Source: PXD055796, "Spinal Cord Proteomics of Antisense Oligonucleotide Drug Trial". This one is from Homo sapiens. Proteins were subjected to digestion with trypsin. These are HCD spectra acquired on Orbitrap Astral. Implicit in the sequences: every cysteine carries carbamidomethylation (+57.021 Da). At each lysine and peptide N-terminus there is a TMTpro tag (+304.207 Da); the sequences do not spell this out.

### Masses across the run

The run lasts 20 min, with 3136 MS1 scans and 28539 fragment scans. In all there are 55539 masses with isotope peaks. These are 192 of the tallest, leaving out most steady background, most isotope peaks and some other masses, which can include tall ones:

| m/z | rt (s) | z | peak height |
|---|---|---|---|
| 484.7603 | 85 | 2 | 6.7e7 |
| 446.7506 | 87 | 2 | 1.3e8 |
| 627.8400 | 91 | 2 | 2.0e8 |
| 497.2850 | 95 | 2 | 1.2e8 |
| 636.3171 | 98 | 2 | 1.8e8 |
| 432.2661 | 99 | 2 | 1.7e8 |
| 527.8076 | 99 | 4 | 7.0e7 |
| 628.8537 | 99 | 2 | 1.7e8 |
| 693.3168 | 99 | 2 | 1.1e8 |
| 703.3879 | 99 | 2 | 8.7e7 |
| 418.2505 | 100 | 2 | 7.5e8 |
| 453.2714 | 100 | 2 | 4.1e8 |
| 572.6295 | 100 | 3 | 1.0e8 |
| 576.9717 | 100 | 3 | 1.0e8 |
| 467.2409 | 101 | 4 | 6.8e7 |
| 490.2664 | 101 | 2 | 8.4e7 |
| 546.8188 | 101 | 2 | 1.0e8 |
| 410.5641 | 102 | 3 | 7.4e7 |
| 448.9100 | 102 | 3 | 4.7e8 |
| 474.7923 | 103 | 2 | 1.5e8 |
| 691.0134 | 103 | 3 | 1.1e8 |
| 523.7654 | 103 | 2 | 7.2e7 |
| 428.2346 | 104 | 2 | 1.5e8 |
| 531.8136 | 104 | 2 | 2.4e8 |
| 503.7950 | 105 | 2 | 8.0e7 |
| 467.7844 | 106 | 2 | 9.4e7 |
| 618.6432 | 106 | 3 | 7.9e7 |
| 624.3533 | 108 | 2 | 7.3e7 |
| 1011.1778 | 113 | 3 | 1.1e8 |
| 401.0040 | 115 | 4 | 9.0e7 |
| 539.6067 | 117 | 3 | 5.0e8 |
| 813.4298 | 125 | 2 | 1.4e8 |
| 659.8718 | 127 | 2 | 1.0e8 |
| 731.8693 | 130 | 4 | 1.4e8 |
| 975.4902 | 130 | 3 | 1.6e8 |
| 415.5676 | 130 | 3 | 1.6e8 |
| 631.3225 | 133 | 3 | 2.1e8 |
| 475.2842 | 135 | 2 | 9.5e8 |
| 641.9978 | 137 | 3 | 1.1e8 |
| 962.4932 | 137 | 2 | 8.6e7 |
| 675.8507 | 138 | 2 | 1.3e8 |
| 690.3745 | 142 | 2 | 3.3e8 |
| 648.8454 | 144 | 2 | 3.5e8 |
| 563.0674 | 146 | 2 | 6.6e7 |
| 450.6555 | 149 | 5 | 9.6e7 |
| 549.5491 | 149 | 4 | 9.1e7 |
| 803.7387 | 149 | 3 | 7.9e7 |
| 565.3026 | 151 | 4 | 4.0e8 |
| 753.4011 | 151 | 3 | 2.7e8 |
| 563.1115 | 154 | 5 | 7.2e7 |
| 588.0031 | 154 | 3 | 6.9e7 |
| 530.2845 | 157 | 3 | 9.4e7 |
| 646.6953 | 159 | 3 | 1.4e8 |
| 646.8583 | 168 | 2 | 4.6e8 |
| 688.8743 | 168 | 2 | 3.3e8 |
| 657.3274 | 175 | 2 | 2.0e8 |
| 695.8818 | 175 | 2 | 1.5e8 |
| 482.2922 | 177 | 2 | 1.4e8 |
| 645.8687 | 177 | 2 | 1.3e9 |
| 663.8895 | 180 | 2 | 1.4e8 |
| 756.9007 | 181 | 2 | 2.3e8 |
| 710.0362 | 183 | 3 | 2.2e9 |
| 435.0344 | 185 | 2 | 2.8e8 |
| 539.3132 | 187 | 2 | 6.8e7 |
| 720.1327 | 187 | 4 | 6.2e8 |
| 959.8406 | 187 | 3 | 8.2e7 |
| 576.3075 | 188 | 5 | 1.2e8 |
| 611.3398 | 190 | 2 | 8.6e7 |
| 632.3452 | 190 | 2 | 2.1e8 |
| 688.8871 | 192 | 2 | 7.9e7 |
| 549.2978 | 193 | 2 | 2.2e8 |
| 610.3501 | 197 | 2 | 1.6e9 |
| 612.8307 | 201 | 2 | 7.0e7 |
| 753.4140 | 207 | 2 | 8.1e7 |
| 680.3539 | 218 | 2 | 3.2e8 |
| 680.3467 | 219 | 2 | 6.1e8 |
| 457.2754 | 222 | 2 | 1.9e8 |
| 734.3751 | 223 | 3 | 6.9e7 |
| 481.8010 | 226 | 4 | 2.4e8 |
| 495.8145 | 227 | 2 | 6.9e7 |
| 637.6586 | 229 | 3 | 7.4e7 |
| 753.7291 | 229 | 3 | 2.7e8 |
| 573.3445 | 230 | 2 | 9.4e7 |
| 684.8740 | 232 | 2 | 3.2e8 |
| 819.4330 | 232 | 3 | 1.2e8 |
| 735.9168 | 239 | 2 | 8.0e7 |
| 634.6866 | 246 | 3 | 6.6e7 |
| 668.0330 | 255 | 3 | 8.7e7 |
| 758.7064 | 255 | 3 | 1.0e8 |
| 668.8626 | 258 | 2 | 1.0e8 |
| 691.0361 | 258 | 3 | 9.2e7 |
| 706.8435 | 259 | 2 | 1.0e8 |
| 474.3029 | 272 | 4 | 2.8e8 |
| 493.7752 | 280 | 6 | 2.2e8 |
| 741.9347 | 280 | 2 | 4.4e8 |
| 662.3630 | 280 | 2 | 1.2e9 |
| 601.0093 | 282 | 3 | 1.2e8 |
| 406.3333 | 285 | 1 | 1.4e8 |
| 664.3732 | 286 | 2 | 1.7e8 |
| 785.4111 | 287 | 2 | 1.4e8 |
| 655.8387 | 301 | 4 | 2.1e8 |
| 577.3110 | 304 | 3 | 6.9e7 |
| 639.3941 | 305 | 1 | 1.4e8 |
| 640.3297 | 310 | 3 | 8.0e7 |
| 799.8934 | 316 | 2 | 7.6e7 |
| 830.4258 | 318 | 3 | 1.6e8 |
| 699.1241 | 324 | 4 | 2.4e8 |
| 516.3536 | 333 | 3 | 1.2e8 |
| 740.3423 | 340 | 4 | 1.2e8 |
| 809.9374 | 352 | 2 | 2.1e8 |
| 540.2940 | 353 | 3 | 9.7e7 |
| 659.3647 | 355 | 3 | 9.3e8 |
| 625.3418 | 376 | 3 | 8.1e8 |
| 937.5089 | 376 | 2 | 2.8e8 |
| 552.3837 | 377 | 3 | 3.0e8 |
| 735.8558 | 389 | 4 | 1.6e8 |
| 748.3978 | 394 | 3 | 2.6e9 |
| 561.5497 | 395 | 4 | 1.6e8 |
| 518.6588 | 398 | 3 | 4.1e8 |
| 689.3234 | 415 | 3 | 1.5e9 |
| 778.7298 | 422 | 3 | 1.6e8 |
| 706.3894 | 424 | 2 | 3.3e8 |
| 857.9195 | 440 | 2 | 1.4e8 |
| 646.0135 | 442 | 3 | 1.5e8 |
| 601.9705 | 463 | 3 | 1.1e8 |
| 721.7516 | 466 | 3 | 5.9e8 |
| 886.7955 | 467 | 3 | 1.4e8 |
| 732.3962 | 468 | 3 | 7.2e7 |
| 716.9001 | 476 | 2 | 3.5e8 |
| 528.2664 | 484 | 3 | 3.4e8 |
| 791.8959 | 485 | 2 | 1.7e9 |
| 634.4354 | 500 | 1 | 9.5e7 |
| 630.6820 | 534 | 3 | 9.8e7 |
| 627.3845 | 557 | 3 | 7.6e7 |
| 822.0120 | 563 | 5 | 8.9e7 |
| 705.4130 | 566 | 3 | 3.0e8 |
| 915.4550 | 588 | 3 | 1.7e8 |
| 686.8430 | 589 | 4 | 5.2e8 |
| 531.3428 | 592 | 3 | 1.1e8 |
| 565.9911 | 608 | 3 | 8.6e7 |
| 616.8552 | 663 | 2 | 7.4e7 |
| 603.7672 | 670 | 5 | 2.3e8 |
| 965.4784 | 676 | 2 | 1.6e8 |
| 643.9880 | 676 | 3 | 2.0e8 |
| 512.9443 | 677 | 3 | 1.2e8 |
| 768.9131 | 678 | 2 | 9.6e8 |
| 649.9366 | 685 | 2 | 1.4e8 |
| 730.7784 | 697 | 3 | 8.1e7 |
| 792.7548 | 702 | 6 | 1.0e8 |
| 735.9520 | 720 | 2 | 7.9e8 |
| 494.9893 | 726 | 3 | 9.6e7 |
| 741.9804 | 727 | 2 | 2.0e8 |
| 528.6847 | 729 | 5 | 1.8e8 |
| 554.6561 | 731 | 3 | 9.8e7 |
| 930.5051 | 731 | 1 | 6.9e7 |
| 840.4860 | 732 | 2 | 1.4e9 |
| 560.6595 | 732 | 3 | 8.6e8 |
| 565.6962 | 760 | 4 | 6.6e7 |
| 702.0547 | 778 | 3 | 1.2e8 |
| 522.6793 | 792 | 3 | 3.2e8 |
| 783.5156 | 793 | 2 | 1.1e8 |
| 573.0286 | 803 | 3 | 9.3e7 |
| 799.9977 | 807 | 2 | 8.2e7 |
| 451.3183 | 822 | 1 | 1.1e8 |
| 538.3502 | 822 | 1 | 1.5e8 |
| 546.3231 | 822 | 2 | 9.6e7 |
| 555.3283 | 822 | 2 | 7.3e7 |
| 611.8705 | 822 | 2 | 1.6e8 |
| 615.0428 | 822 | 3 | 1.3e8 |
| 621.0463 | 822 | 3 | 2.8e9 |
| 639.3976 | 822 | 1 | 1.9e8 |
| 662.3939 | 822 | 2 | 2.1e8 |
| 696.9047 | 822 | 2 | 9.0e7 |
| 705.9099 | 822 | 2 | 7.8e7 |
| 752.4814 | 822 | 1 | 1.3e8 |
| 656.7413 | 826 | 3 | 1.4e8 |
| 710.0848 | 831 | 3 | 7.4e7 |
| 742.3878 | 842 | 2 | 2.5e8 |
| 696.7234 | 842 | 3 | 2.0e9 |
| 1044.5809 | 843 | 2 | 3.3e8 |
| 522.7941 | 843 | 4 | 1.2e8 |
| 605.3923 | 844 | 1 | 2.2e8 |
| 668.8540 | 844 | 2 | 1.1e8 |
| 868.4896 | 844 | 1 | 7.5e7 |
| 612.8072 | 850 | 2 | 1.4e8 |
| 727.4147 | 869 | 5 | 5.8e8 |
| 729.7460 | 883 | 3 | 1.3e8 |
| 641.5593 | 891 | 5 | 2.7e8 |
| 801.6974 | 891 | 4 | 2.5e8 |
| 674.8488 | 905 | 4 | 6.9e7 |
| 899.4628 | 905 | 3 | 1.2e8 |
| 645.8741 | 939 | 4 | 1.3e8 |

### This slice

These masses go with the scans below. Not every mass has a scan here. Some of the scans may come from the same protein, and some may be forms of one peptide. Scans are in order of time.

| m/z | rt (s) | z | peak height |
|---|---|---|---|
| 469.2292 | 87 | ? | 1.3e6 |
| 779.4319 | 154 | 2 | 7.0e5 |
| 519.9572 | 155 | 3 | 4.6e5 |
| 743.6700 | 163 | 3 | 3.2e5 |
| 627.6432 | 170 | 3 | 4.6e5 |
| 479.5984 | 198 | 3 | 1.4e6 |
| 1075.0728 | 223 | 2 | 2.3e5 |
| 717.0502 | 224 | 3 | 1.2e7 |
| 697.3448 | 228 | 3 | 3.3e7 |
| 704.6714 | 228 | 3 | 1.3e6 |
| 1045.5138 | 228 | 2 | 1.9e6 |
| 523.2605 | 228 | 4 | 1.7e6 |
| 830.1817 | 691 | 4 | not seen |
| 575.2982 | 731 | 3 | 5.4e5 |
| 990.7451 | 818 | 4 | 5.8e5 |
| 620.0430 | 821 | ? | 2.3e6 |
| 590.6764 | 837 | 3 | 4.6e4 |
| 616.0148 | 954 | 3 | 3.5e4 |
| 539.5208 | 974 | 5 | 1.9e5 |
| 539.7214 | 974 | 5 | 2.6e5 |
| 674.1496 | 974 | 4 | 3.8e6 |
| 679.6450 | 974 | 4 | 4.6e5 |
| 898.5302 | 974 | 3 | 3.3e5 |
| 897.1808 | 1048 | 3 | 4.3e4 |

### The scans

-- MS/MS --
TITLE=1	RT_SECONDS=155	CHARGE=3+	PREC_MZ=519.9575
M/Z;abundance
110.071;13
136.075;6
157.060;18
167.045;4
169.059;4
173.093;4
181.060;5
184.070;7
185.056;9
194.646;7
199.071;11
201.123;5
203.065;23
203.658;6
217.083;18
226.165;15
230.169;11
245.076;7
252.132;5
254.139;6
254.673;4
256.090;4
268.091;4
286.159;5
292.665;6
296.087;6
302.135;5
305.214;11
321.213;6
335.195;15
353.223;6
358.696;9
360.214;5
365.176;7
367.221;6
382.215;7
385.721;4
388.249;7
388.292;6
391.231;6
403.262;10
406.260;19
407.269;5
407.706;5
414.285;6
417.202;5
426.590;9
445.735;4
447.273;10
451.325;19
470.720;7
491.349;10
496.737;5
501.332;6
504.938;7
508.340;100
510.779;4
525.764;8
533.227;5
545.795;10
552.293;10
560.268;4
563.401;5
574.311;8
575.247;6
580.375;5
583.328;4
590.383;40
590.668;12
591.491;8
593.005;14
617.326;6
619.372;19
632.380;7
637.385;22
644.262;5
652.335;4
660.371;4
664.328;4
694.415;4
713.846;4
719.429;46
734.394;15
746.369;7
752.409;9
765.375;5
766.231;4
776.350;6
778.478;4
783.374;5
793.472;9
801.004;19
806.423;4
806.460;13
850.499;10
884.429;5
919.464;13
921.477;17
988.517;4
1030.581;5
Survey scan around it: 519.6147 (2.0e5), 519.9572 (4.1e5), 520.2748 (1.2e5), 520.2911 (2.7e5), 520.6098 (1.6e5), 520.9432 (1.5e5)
Peak annotations: {"y1": 451.325, "y1++": 226.165, "y2": 508.340, "y2++": 254.673, "y3": 637.385, "y4": 752.409, "b1": 406.260, "b3": 590.383, "b4": 719.429, "b5": 806.460, "b6": 921.477, "y3-H2O": 619.372, "y4-H2O": 734.394, "b2-H2O": 501.332, "a2": 491.349, "tag ion": 305.214}
Hits:
1) TLAESDEGK - almost certain

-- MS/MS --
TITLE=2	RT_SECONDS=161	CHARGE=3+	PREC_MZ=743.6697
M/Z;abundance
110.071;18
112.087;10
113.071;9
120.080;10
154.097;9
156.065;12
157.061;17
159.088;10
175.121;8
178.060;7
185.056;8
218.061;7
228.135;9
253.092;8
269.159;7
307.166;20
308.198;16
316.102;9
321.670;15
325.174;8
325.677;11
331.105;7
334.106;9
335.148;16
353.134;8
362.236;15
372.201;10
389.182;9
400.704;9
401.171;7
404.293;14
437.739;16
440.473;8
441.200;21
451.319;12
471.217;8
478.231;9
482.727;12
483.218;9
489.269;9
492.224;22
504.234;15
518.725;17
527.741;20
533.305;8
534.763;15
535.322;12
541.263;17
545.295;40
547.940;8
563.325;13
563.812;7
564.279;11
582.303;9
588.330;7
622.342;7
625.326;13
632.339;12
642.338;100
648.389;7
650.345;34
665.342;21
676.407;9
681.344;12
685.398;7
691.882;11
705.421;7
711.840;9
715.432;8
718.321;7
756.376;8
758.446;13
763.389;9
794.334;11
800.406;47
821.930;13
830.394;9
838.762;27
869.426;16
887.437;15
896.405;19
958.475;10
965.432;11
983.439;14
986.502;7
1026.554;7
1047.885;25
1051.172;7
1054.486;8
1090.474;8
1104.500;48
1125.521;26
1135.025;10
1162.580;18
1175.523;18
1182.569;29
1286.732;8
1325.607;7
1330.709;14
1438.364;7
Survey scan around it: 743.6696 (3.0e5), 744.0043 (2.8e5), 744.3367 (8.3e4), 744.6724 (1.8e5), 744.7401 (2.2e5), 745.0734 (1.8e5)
Peak annotations: {"y1": 175.121, "y2": 335.148, "y4": 545.295, "y5": 642.338, "y5++": 321.670, "y6++": 372.201, "y7": 800.406, "y7++": 400.704, "y8": 887.437, "y10": 1104.500, "y11": 1175.523, "b1": 362.236, "b4": 650.345, "b6": 896.405, "b7": 983.439, "b8": 1054.486, "b9": 1125.521, "y8-H2O": 869.426, "b4-H2O": 632.339, "b7-H2O": 965.432, "a3": 535.322, "PPI internal": 308.198, "SMD internal": 334.106, "immonium R-NH3": 112.087}
Hits:
1) GNSSMDSAAGCSGTPPICR - almost certain

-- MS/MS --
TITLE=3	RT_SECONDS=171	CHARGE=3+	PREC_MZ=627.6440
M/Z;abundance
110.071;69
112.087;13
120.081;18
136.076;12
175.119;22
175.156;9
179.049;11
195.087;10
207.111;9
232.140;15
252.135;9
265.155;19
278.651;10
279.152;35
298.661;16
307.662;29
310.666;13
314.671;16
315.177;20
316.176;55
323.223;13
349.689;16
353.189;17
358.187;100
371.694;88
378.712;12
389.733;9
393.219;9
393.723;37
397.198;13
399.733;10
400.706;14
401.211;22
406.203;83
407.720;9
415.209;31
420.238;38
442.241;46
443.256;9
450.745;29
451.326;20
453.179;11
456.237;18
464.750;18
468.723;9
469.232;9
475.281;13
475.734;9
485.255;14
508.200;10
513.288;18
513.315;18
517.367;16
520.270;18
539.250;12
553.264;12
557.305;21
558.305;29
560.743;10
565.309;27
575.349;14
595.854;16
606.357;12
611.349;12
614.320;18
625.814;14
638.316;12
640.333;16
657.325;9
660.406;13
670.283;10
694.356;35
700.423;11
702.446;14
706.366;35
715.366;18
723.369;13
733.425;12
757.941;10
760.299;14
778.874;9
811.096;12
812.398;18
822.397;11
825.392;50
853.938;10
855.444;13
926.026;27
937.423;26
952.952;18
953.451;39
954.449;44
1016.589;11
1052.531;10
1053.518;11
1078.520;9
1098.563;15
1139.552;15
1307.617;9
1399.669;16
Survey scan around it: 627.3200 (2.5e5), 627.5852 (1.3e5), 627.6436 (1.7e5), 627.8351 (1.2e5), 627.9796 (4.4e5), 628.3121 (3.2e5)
Peak annotations: {"y1": 175.119, "y2": 232.140, "y5": 565.309, "y6": 694.356, "y7": 825.392, "y8": 953.451, "y9": 1052.531, "y10": 1139.552, "b1": 420.238, "b2": 557.305, "b2++": 279.152, "b3": 614.320, "b3++": 307.662, "b4++": 371.694, "b5++": 415.209, "b6++": 464.750, "y8-NH3++": 468.723, "y12-NH3": 1307.617, "b3-H2O++": 298.661, "b5-NH3": 812.398, "b5-H2O++": 406.203, "b6-NH3++": 456.237, "b7-NH3++": 520.270, "immonium H": 110.071, "immonium R-NH3": 112.087, "immonium Y": 136.076, "y8 isotope": 954.449}
Hits:
1) DHGQSVQMEGYLGR - almost certain

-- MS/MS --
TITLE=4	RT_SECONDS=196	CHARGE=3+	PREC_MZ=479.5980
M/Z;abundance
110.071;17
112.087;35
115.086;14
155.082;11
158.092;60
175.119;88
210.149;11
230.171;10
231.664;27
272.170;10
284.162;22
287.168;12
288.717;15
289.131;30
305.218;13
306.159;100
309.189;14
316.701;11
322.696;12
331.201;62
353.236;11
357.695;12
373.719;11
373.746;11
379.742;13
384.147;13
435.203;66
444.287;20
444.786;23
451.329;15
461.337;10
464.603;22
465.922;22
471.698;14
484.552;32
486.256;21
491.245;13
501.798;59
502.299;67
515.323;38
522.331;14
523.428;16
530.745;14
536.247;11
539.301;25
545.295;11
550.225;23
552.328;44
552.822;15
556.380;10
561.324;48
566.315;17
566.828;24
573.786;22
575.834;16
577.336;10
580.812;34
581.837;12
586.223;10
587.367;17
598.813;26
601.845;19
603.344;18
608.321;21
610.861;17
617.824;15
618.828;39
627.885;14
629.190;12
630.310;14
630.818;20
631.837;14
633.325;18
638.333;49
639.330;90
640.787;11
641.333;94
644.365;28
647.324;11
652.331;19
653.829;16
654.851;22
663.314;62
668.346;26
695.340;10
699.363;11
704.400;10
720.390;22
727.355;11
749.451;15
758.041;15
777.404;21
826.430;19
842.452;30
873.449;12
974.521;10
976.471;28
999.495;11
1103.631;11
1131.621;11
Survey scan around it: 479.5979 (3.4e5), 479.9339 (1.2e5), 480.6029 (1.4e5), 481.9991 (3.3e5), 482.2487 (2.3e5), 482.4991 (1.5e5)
Peak annotations: {"y1": 175.119, "y2": 306.159, "y3": 435.203, "y4": 550.225, "y5": 663.314, "y8": 976.471, "b3++": 331.201, "b5++": 444.287, "b6++": 501.798, "b7": 1131.621, "b7++": 566.315, "b8++": 631.837, "y1-NH3": 158.092, "y2-NH3": 289.131, "b2-NH3": 515.323, "b3-NH3": 644.365, "a7": 1103.631, "immonium R-NH3": 112.087, "b5++ isotope": 444.786, "b6++ isotope": 502.299}
Hits:
1) RAEILDEMR - almost certain

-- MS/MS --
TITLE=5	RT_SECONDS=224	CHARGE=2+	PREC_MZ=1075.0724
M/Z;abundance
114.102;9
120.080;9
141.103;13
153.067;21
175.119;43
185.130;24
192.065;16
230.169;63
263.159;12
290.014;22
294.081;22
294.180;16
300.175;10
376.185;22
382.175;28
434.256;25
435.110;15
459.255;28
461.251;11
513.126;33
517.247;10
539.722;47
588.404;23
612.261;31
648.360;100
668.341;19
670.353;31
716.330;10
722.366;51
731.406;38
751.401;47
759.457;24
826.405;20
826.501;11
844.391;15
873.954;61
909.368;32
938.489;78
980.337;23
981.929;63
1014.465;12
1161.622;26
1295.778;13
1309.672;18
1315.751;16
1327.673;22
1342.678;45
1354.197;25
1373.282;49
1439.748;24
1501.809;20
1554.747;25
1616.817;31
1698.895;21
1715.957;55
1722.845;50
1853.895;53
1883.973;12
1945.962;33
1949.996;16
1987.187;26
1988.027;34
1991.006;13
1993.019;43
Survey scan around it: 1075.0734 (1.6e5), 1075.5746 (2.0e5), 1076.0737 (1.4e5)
Peak annotations: {"y1": 175.119, "y6": 826.405, "y8": 1315.751, "y10": 1501.809, "y10++": 751.401, "y11": 1616.817, "b1": 434.256, "b3": 648.360, "b10++": 873.954, "b11++": 938.489, "y12-NH3": 1698.895}
Hits:
1) EVDGEGKPYYEVR - almost certain

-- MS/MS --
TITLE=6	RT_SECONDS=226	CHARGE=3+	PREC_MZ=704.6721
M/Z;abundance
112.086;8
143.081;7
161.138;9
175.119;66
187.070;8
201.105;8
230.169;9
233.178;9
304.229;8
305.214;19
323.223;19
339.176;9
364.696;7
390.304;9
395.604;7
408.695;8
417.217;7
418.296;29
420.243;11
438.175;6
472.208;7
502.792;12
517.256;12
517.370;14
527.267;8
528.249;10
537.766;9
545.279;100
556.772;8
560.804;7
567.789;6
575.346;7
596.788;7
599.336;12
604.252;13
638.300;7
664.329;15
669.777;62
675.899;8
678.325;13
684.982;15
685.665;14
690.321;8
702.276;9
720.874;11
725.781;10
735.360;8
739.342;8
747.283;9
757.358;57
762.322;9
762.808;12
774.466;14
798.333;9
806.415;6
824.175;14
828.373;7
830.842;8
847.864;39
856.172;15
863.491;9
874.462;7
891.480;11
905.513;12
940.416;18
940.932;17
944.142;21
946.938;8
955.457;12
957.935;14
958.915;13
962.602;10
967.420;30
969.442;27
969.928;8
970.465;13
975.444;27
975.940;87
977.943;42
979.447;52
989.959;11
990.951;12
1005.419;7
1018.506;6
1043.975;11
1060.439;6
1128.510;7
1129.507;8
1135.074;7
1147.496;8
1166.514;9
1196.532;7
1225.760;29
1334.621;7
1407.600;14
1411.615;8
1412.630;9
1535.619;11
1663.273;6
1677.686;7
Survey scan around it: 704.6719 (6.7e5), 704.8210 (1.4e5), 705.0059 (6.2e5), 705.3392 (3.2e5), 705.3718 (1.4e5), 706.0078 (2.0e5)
Peak annotations: {"y1": 175.119, "y4": 417.217, "y5": 545.279, "y7": 757.358, "y11++": 604.252, "y12++": 669.777, "y14++": 762.808, "y15++": 798.333, "y16++": 847.864, "b1": 418.296, "b2": 517.370, "b5": 774.466, "b6": 905.513, "y5-NH3": 528.249, "y7-H2O": 739.342, "y9-NH3": 1005.419, "y13-NH3++": 725.781, "y16-NH3": 1677.686, "a1": 390.304, "immonium R-NH3": 112.086, "tag ion": 305.214}
Hits:
1) LVAGEMGQNEPDQGGQR with a sodium ion in place of a proton (+21.982 Da) (unlocalised) - highly likely

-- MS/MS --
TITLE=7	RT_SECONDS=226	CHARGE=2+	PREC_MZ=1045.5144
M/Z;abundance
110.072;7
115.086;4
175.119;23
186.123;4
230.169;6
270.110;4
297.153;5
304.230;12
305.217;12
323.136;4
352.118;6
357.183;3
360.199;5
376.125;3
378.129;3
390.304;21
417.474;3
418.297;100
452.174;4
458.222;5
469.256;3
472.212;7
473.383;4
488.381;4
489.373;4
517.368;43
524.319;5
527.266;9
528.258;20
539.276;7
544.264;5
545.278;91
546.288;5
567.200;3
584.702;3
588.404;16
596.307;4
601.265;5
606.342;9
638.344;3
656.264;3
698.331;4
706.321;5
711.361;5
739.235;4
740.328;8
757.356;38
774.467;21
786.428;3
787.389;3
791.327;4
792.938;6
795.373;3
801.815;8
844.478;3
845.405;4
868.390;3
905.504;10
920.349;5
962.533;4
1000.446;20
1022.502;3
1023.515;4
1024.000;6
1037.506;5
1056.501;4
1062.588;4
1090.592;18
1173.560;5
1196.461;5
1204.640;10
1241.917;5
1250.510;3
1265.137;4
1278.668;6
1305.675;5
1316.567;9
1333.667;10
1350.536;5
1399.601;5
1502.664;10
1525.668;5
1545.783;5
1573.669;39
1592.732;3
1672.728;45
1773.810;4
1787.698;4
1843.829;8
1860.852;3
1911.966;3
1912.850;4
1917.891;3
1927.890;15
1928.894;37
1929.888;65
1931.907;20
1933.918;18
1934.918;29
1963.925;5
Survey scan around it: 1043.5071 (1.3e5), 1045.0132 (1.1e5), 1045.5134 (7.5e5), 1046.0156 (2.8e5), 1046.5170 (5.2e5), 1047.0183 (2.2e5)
Compared with scan 6, the neutral mass is about 21.98 Da lighter. Shared peaks include that scan's b1, b2, b5, b6, y1, y5 and y7.
Peak annotations: {"y1": 175.119, "y3": 360.199, "y5": 545.278, "y7": 757.356, "y9": 1000.446, "y12": 1316.567, "y15": 1573.669, "y16": 1672.728, "b1": 418.297, "b2": 517.368, "b3": 588.404, "b5": 774.467, "b6": 905.504, "b7": 962.533, "b8": 1090.592, "b9": 1204.640, "b10": 1333.667, "y5-NH3": 528.258, "y7-NH3": 740.328, "y8-H2O": 868.390, "a1": 390.304, "a2": 489.373, "a8": 1062.588, "a10": 1305.675, "tag ion": 305.217}
Hits:
1) LVAGEMGQNEPDQGGQR - almost certain

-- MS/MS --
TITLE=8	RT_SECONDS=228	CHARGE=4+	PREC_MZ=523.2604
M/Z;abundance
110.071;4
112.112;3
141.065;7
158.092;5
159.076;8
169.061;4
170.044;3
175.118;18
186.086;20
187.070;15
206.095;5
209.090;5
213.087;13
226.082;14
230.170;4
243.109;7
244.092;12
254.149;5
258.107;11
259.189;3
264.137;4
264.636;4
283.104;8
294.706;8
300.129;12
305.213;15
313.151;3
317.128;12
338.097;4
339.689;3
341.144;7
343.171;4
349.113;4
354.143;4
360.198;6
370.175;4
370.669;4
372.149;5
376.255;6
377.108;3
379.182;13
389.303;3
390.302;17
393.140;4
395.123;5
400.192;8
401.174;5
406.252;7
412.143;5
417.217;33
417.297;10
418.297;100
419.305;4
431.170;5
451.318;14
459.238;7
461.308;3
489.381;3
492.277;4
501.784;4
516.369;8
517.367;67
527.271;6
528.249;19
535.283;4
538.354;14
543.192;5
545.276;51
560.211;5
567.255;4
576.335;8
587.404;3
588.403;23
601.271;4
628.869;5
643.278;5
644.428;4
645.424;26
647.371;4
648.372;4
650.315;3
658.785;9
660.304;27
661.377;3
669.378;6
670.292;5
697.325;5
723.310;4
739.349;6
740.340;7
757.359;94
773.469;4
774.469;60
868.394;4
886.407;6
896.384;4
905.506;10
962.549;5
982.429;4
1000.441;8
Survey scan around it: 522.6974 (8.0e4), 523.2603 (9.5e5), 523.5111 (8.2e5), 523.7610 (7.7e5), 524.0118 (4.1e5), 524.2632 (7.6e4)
The same neutral mass as scan 7, in a different charge state and at about the same time. Recurring here: that scan's b3, b5, b6, y1, y3, y5, y7 and y9.
Peak annotations: {"y1": 175.118, "y3": 360.198, "y4": 417.217, "y5": 545.276, "y6": 660.304, "y7": 757.359, "y7++": 379.182, "y8": 886.407, "y9": 1000.441, "y12++": 658.785, "y13++": 723.310, "b1": 418.297, "b2": 517.367, "b3": 588.403, "b4": 645.424, "b5": 774.469, "b6": 905.506, "y1-NH3": 158.092, "y3-NH3": 343.171, "y4-NH3": 400.192, "y5-NH3": 528.249, "y6-NH3": 643.278, "y7-H2O": 739.349, "y7-H2O++": 370.175, "y7-NH3++": 370.669, "y8-H2O": 868.394, "y9-H2O": 982.429, "a1": 390.302, "GE-CO internal": 159.076, "GE-H2O internal": 169.061, "GQ internal": 186.086, "GE internal": 187.070, "PD internal": 213.087, "NE-H2O internal": 226.082, "QN internal": 243.109, "NE internal": 244.092, "AGE internal": 258.107, "GQN internal": 300.129, "MGQ internal": 317.128, "NEP internal": 341.144, "QNE-H2O internal": 354.143, "QNE internal": 372.149, "MGQN internal": 431.170, "tag ion": 305.213}
Hits:
1) LVAGEMGQNEPDQGGQR - almost certain

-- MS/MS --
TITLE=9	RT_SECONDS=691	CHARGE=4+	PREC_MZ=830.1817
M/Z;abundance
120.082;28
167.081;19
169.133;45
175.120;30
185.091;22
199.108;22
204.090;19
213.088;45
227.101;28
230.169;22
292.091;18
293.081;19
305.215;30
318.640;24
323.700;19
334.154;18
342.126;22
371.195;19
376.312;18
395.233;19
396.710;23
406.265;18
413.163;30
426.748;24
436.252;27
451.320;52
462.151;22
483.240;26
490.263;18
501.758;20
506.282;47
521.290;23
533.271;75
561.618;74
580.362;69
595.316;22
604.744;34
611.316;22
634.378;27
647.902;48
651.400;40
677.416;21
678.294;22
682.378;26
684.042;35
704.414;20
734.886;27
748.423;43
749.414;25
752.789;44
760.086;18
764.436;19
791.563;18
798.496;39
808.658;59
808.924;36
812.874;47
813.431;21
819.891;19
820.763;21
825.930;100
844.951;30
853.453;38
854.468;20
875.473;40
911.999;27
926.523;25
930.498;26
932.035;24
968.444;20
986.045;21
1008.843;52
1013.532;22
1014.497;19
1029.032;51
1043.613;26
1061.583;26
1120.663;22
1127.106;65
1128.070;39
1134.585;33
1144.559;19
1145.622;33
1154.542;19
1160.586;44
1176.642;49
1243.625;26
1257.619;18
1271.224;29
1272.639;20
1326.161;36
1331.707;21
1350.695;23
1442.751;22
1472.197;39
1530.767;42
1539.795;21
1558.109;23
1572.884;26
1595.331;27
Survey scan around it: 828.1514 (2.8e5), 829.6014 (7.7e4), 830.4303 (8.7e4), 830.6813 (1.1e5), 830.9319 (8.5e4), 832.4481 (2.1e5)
Peak annotations: {"y1": 451.320, "y2": 580.362, "y5": 853.453, "y7++": 533.271, "y18++": 1134.585, "b1": 436.252, "b16++": 1029.032, "b18++": 1127.106, "b22++": 1326.161, "parent-NH3++++": 825.930, "tag ion": 305.215}
Hits:
1) MISEGLDPDLLERPDAPVPDGESEK - highly likely

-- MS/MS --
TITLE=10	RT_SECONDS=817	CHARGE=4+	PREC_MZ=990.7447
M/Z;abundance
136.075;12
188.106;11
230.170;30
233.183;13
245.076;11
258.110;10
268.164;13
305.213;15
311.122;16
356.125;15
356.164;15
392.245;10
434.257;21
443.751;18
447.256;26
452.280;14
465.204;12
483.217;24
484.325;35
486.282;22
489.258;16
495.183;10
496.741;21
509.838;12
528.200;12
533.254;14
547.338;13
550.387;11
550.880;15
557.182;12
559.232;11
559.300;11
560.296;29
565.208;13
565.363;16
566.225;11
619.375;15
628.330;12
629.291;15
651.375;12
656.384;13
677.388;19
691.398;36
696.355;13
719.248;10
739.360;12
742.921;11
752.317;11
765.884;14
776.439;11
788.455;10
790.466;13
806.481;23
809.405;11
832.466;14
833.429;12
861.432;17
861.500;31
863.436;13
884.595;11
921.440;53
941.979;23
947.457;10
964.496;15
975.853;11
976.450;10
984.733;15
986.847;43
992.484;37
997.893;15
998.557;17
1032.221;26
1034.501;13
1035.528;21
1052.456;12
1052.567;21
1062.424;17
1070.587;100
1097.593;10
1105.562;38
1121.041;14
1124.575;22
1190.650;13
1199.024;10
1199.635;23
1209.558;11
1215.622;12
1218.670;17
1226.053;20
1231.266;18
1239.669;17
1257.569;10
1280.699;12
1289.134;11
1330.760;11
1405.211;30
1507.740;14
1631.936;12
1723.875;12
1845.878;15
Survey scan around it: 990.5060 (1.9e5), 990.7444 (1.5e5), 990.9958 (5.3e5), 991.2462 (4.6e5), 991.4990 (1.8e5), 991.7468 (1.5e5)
Peak annotations: {"y8++": 443.751, "y10": 1070.587, "b1": 434.257, "b4": 691.398, "b6": 863.436, "b7": 992.484, "b8": 1105.562, "b9": 1218.670, "y10-H2O": 1052.567, "y11-NH3": 1124.575, "y18-H2O": 1723.875, "y25-H2O++": 1257.569, "b3-H2O": 560.296, "a7": 964.496, "a9": 1190.650, "EGA internal": 258.110, "PLG internal": 268.164, "PEQQ internal": 483.217, "immonium Y": 136.075, "tag ion": 305.213}
Hits:
1) EGSLGDELLPLGYSEPEQQEGASAGAPSPTLELASR - about even

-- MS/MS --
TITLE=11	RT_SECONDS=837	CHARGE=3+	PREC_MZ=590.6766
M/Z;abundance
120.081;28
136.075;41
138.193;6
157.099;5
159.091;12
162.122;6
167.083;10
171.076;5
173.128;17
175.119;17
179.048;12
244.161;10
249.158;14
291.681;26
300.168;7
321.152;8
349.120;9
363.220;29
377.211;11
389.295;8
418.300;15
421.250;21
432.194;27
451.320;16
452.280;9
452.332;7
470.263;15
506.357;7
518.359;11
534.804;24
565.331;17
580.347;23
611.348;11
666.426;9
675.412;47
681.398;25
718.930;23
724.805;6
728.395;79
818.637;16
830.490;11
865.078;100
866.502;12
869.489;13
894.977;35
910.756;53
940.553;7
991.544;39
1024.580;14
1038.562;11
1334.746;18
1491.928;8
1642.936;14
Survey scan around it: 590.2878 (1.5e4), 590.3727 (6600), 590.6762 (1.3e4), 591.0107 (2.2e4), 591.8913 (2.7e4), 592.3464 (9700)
Peak annotations: {"y1": 451.320, "y2++": 291.681, "y4": 830.490, "b1": 418.300, "b2": 565.331, "b3": 728.395, "b5": 940.553, "immonium F": 120.081, "immonium Y": 136.075}
Hits:
1) LM[Oxidation]YIVTFMK - almost certain

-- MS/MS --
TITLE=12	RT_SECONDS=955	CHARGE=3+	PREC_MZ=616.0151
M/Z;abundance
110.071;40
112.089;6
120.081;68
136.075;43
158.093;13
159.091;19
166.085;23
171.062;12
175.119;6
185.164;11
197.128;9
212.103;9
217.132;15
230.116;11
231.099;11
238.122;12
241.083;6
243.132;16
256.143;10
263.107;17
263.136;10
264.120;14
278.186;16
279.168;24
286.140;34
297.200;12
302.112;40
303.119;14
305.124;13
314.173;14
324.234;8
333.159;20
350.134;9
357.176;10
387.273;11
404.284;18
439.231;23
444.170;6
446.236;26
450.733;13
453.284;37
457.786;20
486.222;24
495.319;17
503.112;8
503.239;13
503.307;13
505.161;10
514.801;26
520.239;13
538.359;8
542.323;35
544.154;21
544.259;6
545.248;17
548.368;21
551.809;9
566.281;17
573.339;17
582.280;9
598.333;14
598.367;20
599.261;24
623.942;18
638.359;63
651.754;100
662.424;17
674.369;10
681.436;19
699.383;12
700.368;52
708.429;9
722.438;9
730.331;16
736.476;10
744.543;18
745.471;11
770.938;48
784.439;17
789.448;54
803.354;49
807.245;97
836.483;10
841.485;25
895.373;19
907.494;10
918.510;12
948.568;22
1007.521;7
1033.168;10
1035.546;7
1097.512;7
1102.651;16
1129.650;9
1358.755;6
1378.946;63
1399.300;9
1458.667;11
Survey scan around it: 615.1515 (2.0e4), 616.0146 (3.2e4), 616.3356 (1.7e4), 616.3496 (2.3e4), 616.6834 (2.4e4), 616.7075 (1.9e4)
Peak annotations: none
Hits: unknown

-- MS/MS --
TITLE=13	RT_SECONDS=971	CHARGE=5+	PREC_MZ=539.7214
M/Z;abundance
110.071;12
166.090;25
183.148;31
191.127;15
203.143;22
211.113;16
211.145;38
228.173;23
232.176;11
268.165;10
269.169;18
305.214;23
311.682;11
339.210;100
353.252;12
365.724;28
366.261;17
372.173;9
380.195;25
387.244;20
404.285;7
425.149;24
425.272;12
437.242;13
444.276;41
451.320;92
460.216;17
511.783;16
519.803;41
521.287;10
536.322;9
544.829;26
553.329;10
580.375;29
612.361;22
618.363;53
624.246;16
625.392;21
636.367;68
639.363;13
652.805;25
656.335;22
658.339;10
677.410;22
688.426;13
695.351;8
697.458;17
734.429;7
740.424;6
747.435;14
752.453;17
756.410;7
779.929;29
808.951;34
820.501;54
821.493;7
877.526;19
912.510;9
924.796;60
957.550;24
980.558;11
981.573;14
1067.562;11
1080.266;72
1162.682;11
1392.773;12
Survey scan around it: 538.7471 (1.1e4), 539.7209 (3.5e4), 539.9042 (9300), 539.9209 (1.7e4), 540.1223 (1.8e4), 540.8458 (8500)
Peak annotations: {"y1": 451.320, "y3": 677.410, "y3++": 339.210, "y5": 877.526, "b1": 404.285, "b3": 636.367, "b5": 820.501, "b11": 1392.773, "y4-NH3++": 387.244, "b3-H2O": 618.363, "PGL internal": 268.165, "TPLL internal": 425.272, "PLLTSL internal": 625.392, "tag ion": 305.214}
Hits:
1) VMTIAPGLFGTPLLTSLPEK picked at isotope +1 - highly likely

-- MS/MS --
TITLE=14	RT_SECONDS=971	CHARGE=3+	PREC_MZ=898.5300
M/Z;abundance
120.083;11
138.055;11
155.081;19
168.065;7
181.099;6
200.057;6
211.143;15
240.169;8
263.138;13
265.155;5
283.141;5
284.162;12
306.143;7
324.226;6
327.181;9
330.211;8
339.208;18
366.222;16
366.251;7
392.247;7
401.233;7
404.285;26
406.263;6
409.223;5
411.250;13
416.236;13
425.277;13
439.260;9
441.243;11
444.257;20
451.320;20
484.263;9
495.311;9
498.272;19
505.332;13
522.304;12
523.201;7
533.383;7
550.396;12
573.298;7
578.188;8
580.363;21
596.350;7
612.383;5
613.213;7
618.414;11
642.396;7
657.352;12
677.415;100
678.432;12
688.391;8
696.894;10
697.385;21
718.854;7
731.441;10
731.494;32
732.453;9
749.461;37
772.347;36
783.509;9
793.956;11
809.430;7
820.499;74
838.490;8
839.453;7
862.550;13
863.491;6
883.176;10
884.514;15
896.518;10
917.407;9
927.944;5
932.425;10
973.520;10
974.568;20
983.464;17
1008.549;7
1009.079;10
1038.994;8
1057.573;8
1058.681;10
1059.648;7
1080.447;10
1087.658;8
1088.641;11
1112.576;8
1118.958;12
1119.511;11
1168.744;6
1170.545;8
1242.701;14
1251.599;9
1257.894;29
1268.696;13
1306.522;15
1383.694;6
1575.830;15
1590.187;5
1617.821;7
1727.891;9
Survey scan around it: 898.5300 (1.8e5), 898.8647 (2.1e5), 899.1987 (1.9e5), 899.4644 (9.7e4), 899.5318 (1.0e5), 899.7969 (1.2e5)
Peak annotations: {"y1": 451.320, "y2": 580.363, "y3": 677.415, "y3++": 339.208, "b1": 404.285, "b4": 749.461, "b5": 820.499, "b7": 974.568, "b8": 1087.658, "y3-H2O++": 330.211, "y9-H2O++": 642.396, "b4-H2O": 731.441, "FGT internal": 306.143, "PLL internal": 324.226, "TPLL internal": 425.277, "immonium F": 120.083}
Hits:
1) VMTIAPGLFGTPLLTSLPEK - highly likely

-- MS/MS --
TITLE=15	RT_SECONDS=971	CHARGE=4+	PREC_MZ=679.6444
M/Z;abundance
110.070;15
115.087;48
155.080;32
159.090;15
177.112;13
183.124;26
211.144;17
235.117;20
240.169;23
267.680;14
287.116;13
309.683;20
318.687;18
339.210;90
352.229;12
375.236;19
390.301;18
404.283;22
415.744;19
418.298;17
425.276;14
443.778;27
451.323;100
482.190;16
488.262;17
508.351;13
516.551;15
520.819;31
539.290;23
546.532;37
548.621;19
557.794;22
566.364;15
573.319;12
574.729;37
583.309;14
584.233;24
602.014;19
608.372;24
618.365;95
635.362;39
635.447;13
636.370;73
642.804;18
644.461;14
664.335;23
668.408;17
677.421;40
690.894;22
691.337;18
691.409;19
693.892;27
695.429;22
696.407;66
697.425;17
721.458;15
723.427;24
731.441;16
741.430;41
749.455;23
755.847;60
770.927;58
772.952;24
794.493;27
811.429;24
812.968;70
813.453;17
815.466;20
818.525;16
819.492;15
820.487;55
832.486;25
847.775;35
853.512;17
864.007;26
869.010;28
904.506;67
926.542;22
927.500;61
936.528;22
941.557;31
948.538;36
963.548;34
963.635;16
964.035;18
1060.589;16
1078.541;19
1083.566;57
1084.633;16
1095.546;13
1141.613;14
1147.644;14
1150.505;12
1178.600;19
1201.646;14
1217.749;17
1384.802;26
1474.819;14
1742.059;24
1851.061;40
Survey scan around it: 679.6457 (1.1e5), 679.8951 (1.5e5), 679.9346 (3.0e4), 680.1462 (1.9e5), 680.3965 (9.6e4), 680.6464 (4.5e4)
Peak annotations: none
Hits: unassigned

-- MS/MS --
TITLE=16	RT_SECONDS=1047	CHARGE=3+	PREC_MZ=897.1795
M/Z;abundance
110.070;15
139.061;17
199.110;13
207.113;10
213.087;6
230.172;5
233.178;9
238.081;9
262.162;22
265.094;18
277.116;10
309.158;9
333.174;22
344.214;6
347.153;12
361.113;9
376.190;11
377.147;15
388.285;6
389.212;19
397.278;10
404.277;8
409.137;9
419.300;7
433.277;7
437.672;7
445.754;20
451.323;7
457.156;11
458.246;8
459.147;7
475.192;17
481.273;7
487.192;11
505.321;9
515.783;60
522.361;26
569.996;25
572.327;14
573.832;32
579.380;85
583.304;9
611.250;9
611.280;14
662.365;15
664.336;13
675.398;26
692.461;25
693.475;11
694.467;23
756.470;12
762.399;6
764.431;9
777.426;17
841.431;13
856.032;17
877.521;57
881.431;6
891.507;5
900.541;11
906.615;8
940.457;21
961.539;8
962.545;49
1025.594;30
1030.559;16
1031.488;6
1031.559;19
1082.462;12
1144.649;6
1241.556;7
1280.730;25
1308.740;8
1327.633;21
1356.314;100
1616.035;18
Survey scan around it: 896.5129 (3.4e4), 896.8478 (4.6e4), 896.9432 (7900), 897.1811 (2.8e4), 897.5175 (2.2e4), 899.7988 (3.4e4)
Peak annotations: {"y1": 451.323, "y2": 522.361, "y3": 579.380, "y4": 692.461, "b1": 433.277, "b3": 664.336, "b4": 777.426, "b6": 961.539, "b9": 1308.740, "y2-NH3": 505.321, "b7-H2O": 1030.559, "b7-NH3": 1031.559, "b8-NH3": 1144.649, "b6 isotope": 962.545}
Hits:
1) QACILASIFETTGSVLLGAK picked at isotope +2 - highly likely

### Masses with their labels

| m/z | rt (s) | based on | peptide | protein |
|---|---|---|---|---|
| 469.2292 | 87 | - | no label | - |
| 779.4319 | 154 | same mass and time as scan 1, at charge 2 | TLAESDEGK | NCBP1 |
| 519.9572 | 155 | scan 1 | TLAESDEGK | NCBP1 |
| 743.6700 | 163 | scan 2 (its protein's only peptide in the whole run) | GNSSMDSAAGCSGTPPICR | NF1 (rests on one peptide) |
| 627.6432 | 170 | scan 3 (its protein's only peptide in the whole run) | DHGQSVQMEGYLGR | SPTB (rests on one peptide) |
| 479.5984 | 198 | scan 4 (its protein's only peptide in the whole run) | RAEILDEMR | OAS3 (rests on one peptide) |
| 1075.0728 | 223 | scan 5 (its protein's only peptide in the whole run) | EVDGEGKPYYEVR | DPP3 (rests on one peptide) |
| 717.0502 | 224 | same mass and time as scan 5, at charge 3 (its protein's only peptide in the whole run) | EVDGEGKPYYEVR | DPP3 (rests on one peptide) |
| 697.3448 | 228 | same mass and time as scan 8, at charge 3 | LVAGEMGQNEPDQGGQR | HSD17B10 |
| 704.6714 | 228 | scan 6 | LVAGEMGQNEPDQGGQR + a sodium ion in place of a proton (+21.982 Da) (site open) | HSD17B10 |
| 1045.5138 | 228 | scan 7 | LVAGEMGQNEPDQGGQR | HSD17B10 |
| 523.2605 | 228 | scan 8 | LVAGEMGQNEPDQGGQR | HSD17B10 |
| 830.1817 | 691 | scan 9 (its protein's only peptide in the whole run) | MISEGLDPDLLERPDAPVPDGESEK | WASHC3 (rests on one peptide) |
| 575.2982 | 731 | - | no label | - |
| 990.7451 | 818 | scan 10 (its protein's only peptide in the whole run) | EGSLGDELLPLGYSEPEQQEGASAGAPSPTLELASR (uncertain) | KCTD12, if the peptide is right (rests on one peptide) |
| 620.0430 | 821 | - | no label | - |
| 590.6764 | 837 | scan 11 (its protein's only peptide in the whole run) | LM[Oxidation]YIVTFMK | RDH10 (rests on one peptide) |
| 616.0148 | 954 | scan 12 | no label | - |
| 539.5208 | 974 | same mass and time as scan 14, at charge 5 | VMTIAPGLFGTPLLTSLPEK | HSD17B10 |
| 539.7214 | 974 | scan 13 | VMTIAPGLFGTPLLTSLPEK picked at isotope +1 | HSD17B10 |
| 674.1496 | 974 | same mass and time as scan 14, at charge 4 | VMTIAPGLFGTPLLTSLPEK | HSD17B10 |
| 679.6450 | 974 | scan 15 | no label | - |
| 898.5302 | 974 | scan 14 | VMTIAPGLFGTPLLTSLPEK | HSD17B10 |
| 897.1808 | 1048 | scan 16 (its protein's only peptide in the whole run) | QACILASIFETTGSVLLGAK picked at isotope +2 | SLC20A2 (rests on one peptide) |

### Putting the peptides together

- Scans 6, 7, 8, 13 and 14: 2 peptides of 3-hydroxyacyl-CoA dehydrogenase type-2 (HSD17B10, Q99714). These scans cover residues 131-147 and 193-212 of its 261 residues.